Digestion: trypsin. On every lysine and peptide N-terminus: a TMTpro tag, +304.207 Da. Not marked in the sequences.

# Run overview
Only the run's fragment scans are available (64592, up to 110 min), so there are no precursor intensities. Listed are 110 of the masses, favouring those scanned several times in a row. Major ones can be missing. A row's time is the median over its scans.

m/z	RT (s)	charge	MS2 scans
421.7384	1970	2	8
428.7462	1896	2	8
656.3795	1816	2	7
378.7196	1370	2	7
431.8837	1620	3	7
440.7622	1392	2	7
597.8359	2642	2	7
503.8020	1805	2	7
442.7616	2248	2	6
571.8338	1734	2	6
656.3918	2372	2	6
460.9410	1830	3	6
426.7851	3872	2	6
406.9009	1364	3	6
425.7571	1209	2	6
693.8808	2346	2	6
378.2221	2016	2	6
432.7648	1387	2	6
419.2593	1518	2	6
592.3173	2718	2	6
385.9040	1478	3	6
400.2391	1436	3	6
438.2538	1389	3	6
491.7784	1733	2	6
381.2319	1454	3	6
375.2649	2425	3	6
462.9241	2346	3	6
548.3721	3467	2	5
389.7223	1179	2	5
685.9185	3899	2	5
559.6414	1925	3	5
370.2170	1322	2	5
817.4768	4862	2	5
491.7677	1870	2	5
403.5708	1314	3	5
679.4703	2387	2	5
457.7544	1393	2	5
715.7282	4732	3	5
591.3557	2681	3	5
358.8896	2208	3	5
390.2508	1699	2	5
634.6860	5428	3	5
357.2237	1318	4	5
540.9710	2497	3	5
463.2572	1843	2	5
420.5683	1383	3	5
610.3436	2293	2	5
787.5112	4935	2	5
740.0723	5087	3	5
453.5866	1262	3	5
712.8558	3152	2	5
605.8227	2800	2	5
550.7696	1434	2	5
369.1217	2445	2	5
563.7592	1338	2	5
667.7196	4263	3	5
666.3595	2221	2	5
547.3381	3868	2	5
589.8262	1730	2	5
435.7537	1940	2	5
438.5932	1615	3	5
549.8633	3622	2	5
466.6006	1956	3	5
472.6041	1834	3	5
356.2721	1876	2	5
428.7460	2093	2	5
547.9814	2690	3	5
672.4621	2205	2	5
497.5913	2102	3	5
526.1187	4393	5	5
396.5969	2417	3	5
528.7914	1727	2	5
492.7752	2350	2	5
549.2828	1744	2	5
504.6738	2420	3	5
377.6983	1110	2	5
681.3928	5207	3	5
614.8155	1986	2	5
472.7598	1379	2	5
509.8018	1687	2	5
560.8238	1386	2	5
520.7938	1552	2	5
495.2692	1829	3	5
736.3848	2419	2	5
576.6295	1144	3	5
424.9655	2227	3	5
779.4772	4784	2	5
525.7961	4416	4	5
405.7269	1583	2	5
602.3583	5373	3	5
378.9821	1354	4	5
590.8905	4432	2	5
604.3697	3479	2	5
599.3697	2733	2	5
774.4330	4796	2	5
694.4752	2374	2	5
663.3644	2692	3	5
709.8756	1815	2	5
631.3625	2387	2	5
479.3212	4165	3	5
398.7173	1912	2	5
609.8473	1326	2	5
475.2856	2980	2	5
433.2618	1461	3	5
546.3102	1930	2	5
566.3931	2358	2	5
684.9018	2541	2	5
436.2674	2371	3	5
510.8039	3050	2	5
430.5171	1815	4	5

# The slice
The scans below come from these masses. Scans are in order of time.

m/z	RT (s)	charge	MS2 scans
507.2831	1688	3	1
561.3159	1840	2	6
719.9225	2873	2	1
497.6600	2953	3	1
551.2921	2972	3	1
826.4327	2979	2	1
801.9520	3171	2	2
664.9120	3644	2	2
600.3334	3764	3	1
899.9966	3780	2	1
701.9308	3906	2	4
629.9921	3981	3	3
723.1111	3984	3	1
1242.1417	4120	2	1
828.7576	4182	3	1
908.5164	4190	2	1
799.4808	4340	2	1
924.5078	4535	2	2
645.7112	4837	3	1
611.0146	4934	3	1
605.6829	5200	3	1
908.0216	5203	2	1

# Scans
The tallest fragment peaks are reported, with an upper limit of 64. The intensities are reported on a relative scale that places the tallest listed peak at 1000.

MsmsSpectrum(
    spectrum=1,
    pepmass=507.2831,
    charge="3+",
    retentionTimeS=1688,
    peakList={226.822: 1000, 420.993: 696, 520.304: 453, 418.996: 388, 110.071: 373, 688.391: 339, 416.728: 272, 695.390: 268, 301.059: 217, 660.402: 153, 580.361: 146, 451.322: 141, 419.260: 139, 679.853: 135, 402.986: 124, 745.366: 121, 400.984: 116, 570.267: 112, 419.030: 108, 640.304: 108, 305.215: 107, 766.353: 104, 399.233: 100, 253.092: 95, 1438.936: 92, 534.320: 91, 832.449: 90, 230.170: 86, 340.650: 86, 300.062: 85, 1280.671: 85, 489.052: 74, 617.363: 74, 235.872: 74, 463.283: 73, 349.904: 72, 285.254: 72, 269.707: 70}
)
Leading candidate: NTPAHDEK
Match probability: 0.99
Also possible: none close
Ions assigned: {"imm. H": 110.071, "intact tag": 305.215, "y4^2": 416.728, "b1": 419.260, "y1": 451.322, "b2": 520.304, "y2": 580.361, "b3": 617.363, "a4": 660.402, "b4": 688.391, "y3": 695.390, "y4": 832.449}

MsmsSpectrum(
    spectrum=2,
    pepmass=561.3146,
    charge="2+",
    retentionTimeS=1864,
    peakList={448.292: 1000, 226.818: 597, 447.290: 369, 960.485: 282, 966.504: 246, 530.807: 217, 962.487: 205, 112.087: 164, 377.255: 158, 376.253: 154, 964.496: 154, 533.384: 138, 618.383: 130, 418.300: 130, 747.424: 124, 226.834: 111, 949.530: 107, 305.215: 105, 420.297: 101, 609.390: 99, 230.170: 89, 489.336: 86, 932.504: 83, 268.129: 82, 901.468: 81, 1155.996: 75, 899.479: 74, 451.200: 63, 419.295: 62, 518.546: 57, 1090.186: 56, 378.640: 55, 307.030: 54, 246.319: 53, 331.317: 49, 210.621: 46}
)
Leading candidate: no peptide assigned

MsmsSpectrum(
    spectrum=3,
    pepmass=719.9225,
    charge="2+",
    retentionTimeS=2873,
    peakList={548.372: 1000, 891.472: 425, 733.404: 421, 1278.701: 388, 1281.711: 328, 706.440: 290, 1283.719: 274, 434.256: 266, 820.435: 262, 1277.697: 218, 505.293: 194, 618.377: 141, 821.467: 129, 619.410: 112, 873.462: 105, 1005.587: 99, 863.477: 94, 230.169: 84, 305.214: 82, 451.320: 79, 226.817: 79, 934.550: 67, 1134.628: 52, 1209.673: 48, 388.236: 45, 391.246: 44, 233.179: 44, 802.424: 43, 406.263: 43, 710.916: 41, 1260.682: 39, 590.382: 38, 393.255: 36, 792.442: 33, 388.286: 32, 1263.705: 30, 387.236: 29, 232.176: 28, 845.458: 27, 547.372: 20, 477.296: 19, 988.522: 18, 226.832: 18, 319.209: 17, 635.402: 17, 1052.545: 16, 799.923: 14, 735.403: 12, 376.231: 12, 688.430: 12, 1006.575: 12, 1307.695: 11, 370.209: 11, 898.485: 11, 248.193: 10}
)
Leading candidate: EALDSAPK
Match probability: 0.99
Also possible: none close
Ions assigned: {"intact tag": 305.214, "a1": 406.263, "b1": 434.256, "y1": 451.320, "a2": 477.296, "b2": 505.293, "y2": 548.372, "a3": 590.382, "b3": 618.377, "y3": 619.410, "y4-H2O": 688.430, "y4": 706.440, "parent-H2O^2": 710.916, "b4": 733.404, "a5": 792.442, "b5-H2O": 802.424, "b5": 820.435, "y5": 821.467, "a6": 863.477, "b6-H2O": 873.462, "b6": 891.472, "y6": 934.550, "b7": 988.522, "y7": 1005.587}

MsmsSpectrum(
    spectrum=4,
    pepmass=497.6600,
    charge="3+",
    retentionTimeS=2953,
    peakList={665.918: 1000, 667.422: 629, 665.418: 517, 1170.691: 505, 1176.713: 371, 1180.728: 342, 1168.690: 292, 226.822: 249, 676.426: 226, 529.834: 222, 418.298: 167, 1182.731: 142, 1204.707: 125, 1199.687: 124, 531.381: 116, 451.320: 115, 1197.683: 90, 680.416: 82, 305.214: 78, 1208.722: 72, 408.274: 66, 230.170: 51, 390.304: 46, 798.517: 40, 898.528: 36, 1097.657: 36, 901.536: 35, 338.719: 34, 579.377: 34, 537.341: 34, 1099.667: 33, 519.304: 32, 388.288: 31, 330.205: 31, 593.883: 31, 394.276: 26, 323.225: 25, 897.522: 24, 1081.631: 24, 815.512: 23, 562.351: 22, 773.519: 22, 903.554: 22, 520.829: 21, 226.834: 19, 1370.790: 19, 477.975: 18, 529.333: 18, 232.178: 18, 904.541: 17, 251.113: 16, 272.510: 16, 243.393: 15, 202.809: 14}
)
Leading candidate: LLQRPQK
Match probability: 0.99
Also possible: none close
Ions assigned: {"intact tag": 305.214, "y3-NH3^2": 330.205, "y3^2": 338.719, "a1": 390.304, "b4^2": 408.274, "b1": 418.298, "y1": 451.320, "b6^2": 520.829, "b2": 531.381, "y6^2": 537.341, "y2-NH3": 562.351, "y2": 579.377, "y3": 676.426, "b4-NH3": 798.517, "y4-NH3": 815.512}

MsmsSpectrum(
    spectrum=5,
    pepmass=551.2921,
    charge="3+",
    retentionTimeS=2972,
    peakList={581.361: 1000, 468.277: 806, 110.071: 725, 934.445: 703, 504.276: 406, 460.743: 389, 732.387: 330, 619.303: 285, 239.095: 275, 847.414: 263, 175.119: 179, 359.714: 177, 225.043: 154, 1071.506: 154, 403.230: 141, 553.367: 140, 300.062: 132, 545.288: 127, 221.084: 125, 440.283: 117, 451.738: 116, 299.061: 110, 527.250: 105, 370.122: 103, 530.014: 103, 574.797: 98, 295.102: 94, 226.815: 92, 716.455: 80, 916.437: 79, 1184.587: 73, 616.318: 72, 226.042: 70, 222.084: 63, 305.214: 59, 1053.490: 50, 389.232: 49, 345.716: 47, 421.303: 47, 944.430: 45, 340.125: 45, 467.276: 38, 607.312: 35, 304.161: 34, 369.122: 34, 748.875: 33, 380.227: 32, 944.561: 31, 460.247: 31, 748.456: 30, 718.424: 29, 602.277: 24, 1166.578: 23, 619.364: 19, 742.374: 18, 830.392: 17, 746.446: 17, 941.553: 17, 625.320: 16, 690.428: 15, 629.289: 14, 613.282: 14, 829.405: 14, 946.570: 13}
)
Leading candidate: YLHSDIDTVER
Match probability: 0.99
Also possible: none close
Ions assigned: {"imm. H": 110.071, "y1": 175.119, "y2": 304.161, "intact tag": 305.214, "internal HSD": 340.125, "b3^2": 359.714, "y3": 403.230, "a1": 440.283, "b5-H2O^2": 451.738, "b5^2": 460.743, "b1": 468.277, "y4": 504.276, "y9-H2O^2": 527.250, "parent-H2O^3": 545.288, "a2": 553.367, "b7^2": 574.797, "b2": 581.361, "y5-NH3": 602.277, "b8-H2O^2": 616.318, "y5": 619.303, "b8^2": 625.320, "a3": 690.428, "b3": 718.424, "y6": 732.387, "y7-H2O": 829.405, "y7-NH3": 830.392, "y7": 847.414, "y8-H2O": 916.437, "y8": 934.445, "y9-H2O": 1053.490, "y9": 1071.506, "y10-H2O": 1166.578, "y10": 1184.587}

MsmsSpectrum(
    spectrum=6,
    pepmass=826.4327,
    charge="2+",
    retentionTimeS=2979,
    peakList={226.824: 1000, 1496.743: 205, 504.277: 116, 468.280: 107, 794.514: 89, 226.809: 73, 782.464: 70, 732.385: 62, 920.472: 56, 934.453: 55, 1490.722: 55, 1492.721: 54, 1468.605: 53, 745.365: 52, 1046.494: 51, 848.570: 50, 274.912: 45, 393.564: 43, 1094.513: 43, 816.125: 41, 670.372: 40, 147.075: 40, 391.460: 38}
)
The same neutral mass as scan 5, in a different charge state and at about the same time. Shared peaks include that scan's b1, y4, y6 and y8.
Leading candidate: YLHSDIDTVER
Match probability: 0.90
Also possible: none close
Ions assigned: {"b1": 468.280, "y4": 504.277, "y6": 732.385, "b5": 920.472, "y8": 934.453}

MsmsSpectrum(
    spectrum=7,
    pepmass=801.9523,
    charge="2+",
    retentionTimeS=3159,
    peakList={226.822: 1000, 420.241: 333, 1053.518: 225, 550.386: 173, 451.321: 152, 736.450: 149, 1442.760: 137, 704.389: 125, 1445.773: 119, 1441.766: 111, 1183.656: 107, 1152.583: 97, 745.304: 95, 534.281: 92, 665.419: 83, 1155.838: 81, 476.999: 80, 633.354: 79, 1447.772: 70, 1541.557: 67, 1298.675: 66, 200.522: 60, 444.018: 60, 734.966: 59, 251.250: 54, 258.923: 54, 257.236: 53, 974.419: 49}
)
Leading candidate: DNVAYADVK
Match probability: 0.99
Also possible: none close
Ions assigned: {"b1": 420.241, "y1": 451.321, "b2": 534.281, "y2": 550.386, "b3": 633.354, "y3": 665.419, "b4": 704.389, "y4": 736.450, "b7": 1053.518, "b8": 1152.583, "y8": 1183.656}

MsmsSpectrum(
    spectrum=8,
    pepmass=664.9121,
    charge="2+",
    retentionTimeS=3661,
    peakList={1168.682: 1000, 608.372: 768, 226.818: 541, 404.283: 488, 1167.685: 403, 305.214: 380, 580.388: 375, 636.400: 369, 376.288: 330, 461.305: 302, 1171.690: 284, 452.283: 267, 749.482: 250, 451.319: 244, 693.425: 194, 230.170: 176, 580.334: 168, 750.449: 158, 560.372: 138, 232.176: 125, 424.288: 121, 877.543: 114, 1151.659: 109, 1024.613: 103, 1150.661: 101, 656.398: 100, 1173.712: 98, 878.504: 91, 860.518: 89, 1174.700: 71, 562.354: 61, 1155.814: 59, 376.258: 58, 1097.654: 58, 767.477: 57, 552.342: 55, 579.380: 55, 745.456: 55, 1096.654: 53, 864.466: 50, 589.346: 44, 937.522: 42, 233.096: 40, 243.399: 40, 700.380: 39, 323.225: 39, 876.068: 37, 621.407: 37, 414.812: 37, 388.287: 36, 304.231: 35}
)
Leading candidate: not identified

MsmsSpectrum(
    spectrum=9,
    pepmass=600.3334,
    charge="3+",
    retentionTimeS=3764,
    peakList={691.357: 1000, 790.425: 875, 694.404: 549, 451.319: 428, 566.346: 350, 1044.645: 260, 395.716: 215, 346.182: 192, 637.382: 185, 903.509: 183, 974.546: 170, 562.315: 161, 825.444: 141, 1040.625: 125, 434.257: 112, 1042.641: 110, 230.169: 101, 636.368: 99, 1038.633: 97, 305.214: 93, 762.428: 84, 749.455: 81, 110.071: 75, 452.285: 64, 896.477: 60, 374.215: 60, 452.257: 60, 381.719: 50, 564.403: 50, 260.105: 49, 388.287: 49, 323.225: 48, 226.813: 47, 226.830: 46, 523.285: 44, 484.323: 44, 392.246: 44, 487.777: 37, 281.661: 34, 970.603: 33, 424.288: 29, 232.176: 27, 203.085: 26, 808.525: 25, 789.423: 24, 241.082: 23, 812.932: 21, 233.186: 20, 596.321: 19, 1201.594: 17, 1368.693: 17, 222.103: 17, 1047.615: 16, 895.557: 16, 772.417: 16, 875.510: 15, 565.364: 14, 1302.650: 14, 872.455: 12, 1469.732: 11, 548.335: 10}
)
Leading candidate: EQEVLAMGADK
Match probability: 0.99
Also possible: none close
Ions assigned: {"internal AM": 203.085, "internal AMG": 260.105, "intact tag": 305.214, "b1": 434.257, "y1": 451.319, "y2-H2O": 548.335, "b2": 562.315, "y2": 566.346, "y3": 637.382, "b3": 691.357, "y4": 694.404, "a4": 762.428, "b4-H2O": 772.417, "b4": 790.425, "y5": 825.444, "a5": 875.510, "y6": 896.477, "b5": 903.509, "b6": 974.546}

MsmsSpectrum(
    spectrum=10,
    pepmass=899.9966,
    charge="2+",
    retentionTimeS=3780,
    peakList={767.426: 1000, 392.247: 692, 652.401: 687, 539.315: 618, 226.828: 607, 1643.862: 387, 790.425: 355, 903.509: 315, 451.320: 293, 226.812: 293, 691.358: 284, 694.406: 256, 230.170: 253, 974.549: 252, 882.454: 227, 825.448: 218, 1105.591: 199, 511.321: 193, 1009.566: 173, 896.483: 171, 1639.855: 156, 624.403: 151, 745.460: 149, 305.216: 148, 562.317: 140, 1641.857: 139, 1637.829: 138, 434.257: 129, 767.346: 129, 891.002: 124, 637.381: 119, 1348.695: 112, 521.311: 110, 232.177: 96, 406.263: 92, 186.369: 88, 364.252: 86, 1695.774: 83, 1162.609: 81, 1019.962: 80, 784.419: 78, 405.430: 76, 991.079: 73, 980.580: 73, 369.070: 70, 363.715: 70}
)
Same neutral mass as scan 9, in a different charge state and at about the same time. Recurring here: scan 9's b4, b5, b6, y1, y3, y4, y5 and y6.
Leading candidate: EQEVLAMGADK
Match probability: 0.99
Also possible: none close
Ions assigned: {"intact tag": 305.216, "a1": 406.263, "b1": 434.257, "y1": 451.320, "b2": 562.317, "y3": 637.381, "b3": 691.358, "y4": 694.406, "b4": 790.425, "y5": 825.448, "y6": 896.483, "b5": 903.509, "b6": 974.549, "y7": 1009.566, "b7": 1105.591, "b8": 1162.609}

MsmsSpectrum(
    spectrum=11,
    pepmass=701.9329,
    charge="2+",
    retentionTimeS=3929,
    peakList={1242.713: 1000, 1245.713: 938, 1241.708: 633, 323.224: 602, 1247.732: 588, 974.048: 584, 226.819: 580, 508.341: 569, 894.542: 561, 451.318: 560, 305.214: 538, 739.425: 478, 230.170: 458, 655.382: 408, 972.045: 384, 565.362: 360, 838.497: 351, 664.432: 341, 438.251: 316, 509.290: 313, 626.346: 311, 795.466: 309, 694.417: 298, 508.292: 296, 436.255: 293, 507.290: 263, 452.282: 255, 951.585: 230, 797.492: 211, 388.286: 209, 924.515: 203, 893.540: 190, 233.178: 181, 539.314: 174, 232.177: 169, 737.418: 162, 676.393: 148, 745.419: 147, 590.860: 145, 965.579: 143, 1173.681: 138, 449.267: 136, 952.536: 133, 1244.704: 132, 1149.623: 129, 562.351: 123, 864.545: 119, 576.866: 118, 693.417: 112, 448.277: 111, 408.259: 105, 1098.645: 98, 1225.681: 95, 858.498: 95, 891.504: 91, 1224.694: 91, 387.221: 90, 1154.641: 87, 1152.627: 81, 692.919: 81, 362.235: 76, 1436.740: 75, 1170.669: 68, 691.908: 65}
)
Leading candidate: FSSIVNK
Match probability: 0.99
Also possible: none close
Ions assigned: {"intact tag": 305.214, "internal SSIV": 387.221, "y1": 451.318, "b1": 452.282, "b2": 539.314, "y2": 565.362, "b3": 626.346, "y3": 664.432, "parent-H2O^2": 692.919, "parent-NH3^2": 693.417, "b4": 739.425, "b5": 838.497, "y5": 864.545, "y6": 951.585, "b6": 952.536}

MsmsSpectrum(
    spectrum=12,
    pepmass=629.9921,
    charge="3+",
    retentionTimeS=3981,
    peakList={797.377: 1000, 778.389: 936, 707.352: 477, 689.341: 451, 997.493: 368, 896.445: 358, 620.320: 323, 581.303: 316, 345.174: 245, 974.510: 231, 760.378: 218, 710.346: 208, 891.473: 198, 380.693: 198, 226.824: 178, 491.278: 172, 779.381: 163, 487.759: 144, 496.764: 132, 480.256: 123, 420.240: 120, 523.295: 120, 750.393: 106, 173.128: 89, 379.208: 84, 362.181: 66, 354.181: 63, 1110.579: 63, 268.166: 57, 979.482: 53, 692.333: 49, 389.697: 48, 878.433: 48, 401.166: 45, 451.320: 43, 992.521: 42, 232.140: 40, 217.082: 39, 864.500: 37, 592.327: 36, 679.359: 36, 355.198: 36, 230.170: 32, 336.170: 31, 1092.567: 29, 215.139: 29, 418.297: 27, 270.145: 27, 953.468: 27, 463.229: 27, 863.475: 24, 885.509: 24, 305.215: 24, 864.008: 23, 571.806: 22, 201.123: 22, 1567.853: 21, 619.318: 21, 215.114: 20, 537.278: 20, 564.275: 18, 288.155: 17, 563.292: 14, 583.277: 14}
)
Leading candidate: DAQ[Deamidated]SALTVSETTFGR
Match probability: 0.99
Also possible: none close
Ions assigned: {"internal TV-CO": 173.128, "internal TV": 201.123, "y2-NH3": 215.114, "internal LT": 215.139, "internal Q[Deamidated]S": 217.082, "y2": 232.140, "internal TVS-H2O": 270.145, "internal TVS": 288.155, "intact tag": 305.215, "y3-NH3": 362.181, "y3": 379.208, "b1": 420.240, "y4-NH3": 463.229, "y4": 480.256, "b2": 491.278, "y5-H2O": 563.292, "y5-NH3": 564.275, "y5": 581.303, "a3": 592.327, "b3": 620.320, "a4": 679.359, "b4-H2O": 689.341, "y6-H2O": 692.333, "b4": 707.352, "y6": 710.346, "a5": 750.393, "b5-H2O": 760.378, "b5": 778.389, "y7": 797.377, "a6": 863.475, "y8-H2O": 878.433, "b6": 891.473, "y8": 896.445, "b7-H2O": 974.510, "y9-H2O": 979.482, "b7": 992.521, "y9": 997.493, "y10-H2O": 1092.567, "y10": 1110.579}

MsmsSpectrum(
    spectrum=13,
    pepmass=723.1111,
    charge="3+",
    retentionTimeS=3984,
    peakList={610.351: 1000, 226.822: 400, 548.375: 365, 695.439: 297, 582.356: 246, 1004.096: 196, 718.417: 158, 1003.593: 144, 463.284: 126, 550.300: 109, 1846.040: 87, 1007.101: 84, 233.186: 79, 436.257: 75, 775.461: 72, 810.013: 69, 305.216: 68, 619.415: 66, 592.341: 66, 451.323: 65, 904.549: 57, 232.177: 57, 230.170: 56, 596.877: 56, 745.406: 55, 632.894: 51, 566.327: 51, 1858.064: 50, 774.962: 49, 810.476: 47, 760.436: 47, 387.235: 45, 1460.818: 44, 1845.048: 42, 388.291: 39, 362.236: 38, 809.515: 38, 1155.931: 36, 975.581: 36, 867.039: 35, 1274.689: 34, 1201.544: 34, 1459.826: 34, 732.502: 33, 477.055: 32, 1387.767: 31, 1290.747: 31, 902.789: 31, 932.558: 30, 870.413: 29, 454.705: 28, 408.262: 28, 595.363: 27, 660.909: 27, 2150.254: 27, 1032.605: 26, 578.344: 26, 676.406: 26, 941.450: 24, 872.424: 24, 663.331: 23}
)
Leading candidate: MNPLKAGDIAPK
Match probability: 0.90
Also possible: none close
Ions assigned: {"intact tag": 305.216, "a1": 408.262, "b1": 436.257, "y1": 451.323, "y2": 548.375, "b2": 550.300, "b5^2": 596.877, "y3": 619.415, "b7^2": 660.909, "y8-H2O^2": 695.439, "b8^2": 718.417, "y4": 732.502, "b4": 760.436, "b9^2": 774.962, "b9^2+i": 775.461, "y10^2": 809.515, "y10^2+i": 810.013, "b10^2": 810.476, "y6": 904.549, "y7": 975.581}

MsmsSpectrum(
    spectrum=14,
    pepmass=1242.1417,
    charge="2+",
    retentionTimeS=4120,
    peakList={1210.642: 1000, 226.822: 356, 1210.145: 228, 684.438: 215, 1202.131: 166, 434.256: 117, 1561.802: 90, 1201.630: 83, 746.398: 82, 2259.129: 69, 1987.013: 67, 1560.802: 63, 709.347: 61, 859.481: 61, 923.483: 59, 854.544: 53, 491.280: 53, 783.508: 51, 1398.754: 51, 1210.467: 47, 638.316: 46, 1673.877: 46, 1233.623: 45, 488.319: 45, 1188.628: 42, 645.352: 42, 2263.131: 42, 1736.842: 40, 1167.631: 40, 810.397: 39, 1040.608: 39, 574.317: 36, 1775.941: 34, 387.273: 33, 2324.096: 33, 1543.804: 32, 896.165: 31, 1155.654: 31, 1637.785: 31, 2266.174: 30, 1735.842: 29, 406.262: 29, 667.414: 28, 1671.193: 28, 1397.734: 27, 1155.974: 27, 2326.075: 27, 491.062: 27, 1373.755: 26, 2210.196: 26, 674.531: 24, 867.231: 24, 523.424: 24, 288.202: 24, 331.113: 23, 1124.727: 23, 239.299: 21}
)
Leading candidate: EGM[Oxidation]ATIYNENGEAVPVTVLR
Match probability: 0.99
Also possible: none close
Ions assigned: {"y2": 288.202, "y3": 387.273, "a1": 406.262, "b1": 434.256, "y4": 488.319, "b2": 491.280, "b3-CH4SO": 574.317, "b3": 638.316, "b4-CH4SO": 645.352, "y6-NH3": 667.414, "y6": 684.438, "b4": 709.347, "b5-CH4SO": 746.398, "y7": 783.508, "b5": 810.397, "y8": 854.544, "b6-CH4SO": 859.481, "b6": 923.483, "y10": 1040.608, "parent-CH4SO^2": 1210.145, "parent-NH3^2": 1233.623, "y13": 1397.734, "y14": 1560.802, "y14+i": 1561.802, "y15": 1673.877, "b14-CH4SO": 1735.842, "b14-CH4SO+i": 1736.842}

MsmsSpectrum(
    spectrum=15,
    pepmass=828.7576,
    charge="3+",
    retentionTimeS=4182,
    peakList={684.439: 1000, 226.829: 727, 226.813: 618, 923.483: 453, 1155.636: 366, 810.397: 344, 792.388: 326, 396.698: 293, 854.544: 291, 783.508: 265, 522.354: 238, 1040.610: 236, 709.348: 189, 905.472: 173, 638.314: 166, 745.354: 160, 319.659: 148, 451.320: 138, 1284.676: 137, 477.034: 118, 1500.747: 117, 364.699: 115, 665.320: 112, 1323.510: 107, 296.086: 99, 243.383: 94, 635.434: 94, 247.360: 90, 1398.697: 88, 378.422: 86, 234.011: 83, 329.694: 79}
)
Compared with scan 14, this peptide measures about 0.98 Da heavier. Shared peaks include that scan's b3, b4, b5, b6, y6, y7, y8 and y10.
Leading candidate: EGM[Oxidation]ATIYNEN[Deamidated]GEAVPVTVLR
Match probability: 0.99
Also possible: none close
Ions assigned: {"b3": 638.314, "y6": 684.439, "b4": 709.348, "y7": 783.508, "b5-H2O": 792.388, "b5": 810.397, "y8": 854.544, "b6-H2O": 905.472, "b6": 923.483, "y10": 1040.610, "y11": 1155.636, "y12": 1284.676}

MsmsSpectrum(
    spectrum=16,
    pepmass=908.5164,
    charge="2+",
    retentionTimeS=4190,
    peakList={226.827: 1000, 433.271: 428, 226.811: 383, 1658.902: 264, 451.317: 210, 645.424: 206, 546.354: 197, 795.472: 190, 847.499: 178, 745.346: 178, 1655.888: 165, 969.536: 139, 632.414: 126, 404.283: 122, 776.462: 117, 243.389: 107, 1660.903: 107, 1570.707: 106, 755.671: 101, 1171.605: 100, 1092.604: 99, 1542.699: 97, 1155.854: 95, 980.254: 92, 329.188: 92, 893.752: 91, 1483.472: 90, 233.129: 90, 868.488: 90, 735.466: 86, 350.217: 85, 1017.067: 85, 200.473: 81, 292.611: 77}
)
Leading candidate: QIVMATGSWSK
Match probability: 0.75
Also possible: QLVMATGSWSK (0.25)
Ions assigned under the best match: {"b1": 433.271, "y1": 451.317, "b2": 546.354, "b3": 645.424, "b4": 776.462, "b5": 847.499, "y5": 868.488, "y6": 969.536, "b8": 1092.604, "y8": 1171.605}

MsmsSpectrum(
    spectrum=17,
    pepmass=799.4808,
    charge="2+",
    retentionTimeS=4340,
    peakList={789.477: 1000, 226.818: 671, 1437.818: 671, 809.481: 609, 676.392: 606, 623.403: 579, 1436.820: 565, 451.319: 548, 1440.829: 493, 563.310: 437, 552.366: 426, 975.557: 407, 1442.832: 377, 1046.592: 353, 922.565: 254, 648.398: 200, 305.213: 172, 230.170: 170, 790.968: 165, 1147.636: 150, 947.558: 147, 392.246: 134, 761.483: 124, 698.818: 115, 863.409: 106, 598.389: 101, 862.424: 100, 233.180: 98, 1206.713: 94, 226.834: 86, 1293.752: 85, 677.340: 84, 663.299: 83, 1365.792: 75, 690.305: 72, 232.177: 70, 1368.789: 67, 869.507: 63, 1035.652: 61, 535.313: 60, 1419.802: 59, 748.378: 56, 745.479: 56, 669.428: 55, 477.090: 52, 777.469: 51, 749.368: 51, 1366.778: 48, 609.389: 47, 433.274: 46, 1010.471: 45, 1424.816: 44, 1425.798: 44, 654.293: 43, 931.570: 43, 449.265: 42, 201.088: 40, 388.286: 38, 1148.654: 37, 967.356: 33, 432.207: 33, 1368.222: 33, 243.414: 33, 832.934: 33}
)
Leading candidate: SGNLLWATK
Match probability: 0.99
Also possible: none close
Ions assigned: {"intact tag": 305.213, "b1": 392.246, "b2": 449.265, "y1": 451.319, "a3": 535.313, "y2": 552.366, "b3": 563.310, "y3": 623.403, "a4": 648.398, "b4": 676.392, "a5": 761.483, "b5": 789.477, "parent-NH3^2": 790.968, "y4": 809.481, "y5": 922.565, "a6": 947.558, "b6": 975.557, "y6": 1035.652, "b7": 1046.592, "b8": 1147.636, "y8": 1206.713}

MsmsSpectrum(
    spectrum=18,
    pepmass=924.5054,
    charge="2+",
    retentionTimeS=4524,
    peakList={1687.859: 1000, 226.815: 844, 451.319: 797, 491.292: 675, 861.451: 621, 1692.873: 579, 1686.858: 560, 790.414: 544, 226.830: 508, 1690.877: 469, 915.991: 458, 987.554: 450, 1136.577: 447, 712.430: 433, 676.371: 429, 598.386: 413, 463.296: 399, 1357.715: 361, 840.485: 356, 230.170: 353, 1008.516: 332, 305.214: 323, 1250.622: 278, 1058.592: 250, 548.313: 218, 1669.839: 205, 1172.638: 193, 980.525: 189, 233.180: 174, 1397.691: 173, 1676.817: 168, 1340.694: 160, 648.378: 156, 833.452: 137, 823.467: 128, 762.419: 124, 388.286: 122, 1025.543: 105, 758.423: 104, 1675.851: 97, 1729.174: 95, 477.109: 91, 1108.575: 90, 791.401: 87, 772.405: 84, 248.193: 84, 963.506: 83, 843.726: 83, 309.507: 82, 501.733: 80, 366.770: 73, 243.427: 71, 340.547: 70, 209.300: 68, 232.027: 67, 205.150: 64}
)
Leading candidate: WGQNAFQNFK
Match probability: 0.99
Also possible: none close
Ions assigned: {"intact tag": 305.214, "y1": 451.319, "a1": 463.296, "b1": 491.292, "b2": 548.313, "y2": 598.386, "a3": 648.378, "b3": 676.371, "y3": 712.430, "a4": 762.419, "b4-H2O": 772.405, "b4": 790.414, "y4-NH3": 823.467, "a5": 833.452, "y4": 840.485, "b5": 861.451, "parent-NH3^2": 915.991, "a6": 980.525, "y5": 987.554, "b6": 1008.516, "y6": 1058.592, "a7": 1108.575, "b7": 1136.577, "y7": 1172.638, "b8": 1250.622, "y9-NH3": 1340.694, "y9": 1357.715, "b9": 1397.691}

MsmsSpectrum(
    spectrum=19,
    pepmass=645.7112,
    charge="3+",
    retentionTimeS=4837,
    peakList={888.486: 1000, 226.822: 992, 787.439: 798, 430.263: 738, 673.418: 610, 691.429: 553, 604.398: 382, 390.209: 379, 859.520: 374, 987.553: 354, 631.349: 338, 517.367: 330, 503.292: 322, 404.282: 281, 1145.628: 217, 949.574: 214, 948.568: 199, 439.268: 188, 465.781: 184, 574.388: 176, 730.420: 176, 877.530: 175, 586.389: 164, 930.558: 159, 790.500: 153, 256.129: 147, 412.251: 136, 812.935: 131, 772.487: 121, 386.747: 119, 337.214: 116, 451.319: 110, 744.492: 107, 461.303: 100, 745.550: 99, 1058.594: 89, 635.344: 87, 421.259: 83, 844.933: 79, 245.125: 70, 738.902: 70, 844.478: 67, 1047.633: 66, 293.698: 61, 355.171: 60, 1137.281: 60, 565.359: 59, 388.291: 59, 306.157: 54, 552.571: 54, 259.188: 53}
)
Leading candidate: VLSSVSAVTGVQLGASR
Match probability: 0.99
Also possible: none close
Ions assigned: {"y2-NH3": 245.125, "y4": 390.209, "b1": 404.282, "y5": 503.292, "b2": 517.367, "b3-H2O": 586.389, "b3": 604.398, "y6": 631.349, "b4-H2O": 673.418, "b4": 691.429, "y7": 730.420, "b5-H2O": 772.487, "y8": 787.439, "b5": 790.500, "b6-H2O": 859.520, "b6": 877.530, "y9": 888.486, "b7-H2O": 930.558, "b7": 948.568, "b7+i": 949.574, "y10": 987.553, "b8": 1047.633, "y11": 1058.594, "y12": 1145.628}

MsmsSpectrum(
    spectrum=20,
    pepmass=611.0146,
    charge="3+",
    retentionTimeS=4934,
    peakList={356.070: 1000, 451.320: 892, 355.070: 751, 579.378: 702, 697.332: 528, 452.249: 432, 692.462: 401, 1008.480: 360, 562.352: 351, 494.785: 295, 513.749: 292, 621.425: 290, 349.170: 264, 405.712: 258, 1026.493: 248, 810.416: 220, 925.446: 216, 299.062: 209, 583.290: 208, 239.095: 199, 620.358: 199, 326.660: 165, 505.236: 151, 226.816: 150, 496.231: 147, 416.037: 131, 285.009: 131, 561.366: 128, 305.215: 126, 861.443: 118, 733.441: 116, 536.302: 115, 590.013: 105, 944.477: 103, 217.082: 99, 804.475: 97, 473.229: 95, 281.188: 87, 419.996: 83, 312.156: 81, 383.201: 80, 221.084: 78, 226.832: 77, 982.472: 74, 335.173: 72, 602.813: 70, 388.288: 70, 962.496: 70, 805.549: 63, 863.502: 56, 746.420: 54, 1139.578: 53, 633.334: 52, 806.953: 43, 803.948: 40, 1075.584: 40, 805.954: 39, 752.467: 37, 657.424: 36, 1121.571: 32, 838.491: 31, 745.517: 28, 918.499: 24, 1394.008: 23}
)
Leading candidate: M[Oxidation]MNLDTLLQK
Match probability: 0.95
Also possible: none close
Ions assigned: {"intact tag": 305.215, "y1": 451.320, "b1": 452.249, "y2-H2O": 561.366, "y2-NH3": 562.352, "y2": 579.378, "b2": 583.290, "b3-CH4SO": 633.334, "y3": 692.462, "b3": 697.332, "b4-CH4SO": 746.420, "y4": 805.549, "b4": 810.416, "b5-CH4SO": 861.443, "b5": 925.446, "b6-CH4SO": 962.496, "b6-H2O": 1008.480, "b6": 1026.493, "b7-CH4SO": 1075.584, "b7-H2O": 1121.571, "b7": 1139.578}

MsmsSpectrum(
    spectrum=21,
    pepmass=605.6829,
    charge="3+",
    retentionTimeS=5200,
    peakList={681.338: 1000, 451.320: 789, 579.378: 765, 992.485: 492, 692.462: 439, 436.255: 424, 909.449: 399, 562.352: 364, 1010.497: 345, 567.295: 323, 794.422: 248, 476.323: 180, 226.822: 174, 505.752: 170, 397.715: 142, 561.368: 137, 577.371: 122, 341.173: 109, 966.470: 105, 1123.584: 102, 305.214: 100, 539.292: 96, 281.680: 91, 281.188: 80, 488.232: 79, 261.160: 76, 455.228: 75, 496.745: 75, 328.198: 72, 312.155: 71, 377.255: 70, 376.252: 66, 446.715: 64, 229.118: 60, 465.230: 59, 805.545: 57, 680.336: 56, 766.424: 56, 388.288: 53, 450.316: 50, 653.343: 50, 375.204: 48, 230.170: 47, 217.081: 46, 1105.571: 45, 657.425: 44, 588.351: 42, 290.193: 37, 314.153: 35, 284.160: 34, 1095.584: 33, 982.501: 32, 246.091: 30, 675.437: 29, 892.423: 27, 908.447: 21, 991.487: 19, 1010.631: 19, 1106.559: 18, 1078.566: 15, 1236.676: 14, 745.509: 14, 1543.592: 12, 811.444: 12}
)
Compared with scan 20, this peptide measures about 16.00 Da lighter. Shared peaks include that scan's y1, y2, y3 and y4. Shifted by that mass: that scan's b1 to 436.255, b2 to 567.295, b3 to 681.338, b4 to 794.422, b5 to 909.449.
Leading candidate: MMNLDTLLQK
Match probability: 0.99
Also possible: none close
Ions assigned: {"internal DT": 217.081, "internal LD": 229.118, "internal MN": 246.091, "y2-NH3^2": 281.680, "y2^2": 290.193, "intact tag": 305.214, "b1": 436.255, "y1": 451.320, "y2-H2O": 561.368, "y2-NH3": 562.352, "b2": 567.295, "y2": 579.378, "a3": 653.343, "y3-NH3": 675.437, "b3": 681.338, "y3": 692.462, "a4": 766.424, "b4": 794.422, "y4": 805.545, "b5-NH3": 892.423, "b5": 909.449, "a6": 982.501, "b6-H2O": 992.485, "b6": 1010.497, "a7": 1095.584, "b7-H2O": 1105.571, "b7-NH3": 1106.559, "b7": 1123.584}

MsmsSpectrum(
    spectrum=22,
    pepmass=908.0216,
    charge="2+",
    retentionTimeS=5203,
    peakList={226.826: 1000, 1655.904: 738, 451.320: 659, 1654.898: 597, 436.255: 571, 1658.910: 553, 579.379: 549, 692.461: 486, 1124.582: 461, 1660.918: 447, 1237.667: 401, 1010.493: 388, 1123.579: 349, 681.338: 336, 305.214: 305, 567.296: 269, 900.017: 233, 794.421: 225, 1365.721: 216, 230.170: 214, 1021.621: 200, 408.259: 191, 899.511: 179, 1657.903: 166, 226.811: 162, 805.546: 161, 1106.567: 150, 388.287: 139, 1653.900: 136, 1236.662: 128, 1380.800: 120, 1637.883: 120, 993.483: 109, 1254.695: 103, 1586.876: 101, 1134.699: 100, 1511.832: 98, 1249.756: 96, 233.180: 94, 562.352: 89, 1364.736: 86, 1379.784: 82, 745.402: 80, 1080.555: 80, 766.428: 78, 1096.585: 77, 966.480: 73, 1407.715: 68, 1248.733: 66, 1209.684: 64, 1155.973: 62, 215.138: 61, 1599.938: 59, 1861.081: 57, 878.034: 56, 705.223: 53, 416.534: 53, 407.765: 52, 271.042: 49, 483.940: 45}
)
Same neutral mass as scan 21, in a different charge state and at about the same time. Recurring here: scan 21's b3, b4, b6, b7, y1, y2, y3 and y4.
Leading candidate: MMNLDTLLQK
Match probability: 0.99
Also possible: none close
Ions assigned: {"internal TL": 215.138, "intact tag": 305.214, "a1": 408.259, "b1": 436.255, "y1": 451.320, "y2-NH3": 562.352, "b2": 567.296, "y2": 579.379, "b3": 681.338, "y3": 692.461, "a4": 766.428, "b4": 794.421, "y4": 805.546, "parent-NH3^2": 899.511, "parent-NH3^2+i": 900.017, "b6": 1010.493, "y6": 1021.621, "b7": 1123.579, "b7+i": 1124.582, "y7": 1134.699, "b8": 1236.662, "y9": 1379.784}

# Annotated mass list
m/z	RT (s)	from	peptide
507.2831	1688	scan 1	NTPAHDEK
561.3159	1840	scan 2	no label
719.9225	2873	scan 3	EALDSAPK
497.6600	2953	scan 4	LLQRPQK
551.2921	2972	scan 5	YLHSDIDTVER
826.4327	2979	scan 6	YLHSDIDTVER
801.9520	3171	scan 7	DNVAYADVK
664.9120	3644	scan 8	no label
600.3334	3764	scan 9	EQEVLAMGADK
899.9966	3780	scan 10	EQEVLAMGADK
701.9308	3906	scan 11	FSSIVNK
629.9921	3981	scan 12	DAQ[Deamidated]SALTVSETTFGR
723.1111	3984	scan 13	MNPLKAGDIAPK
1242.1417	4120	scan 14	EGM[Oxidation]ATIYNENGEAVPVTVLR
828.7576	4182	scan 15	EGM[Oxidation]ATIYNEN[Deamidated]GEAVPVTVLR
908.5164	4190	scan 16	QIVMATGSWSK (I or L uncertain)
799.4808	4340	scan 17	SGNLLWATK
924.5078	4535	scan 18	WGQNAFQNFK
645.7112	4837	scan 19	VLSSVSAVTGVQLGASR
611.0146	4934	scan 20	M[Oxidation]MNLDTLLQK
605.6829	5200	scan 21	MMNLDTLLQK
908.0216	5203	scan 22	MMNLDTLLQK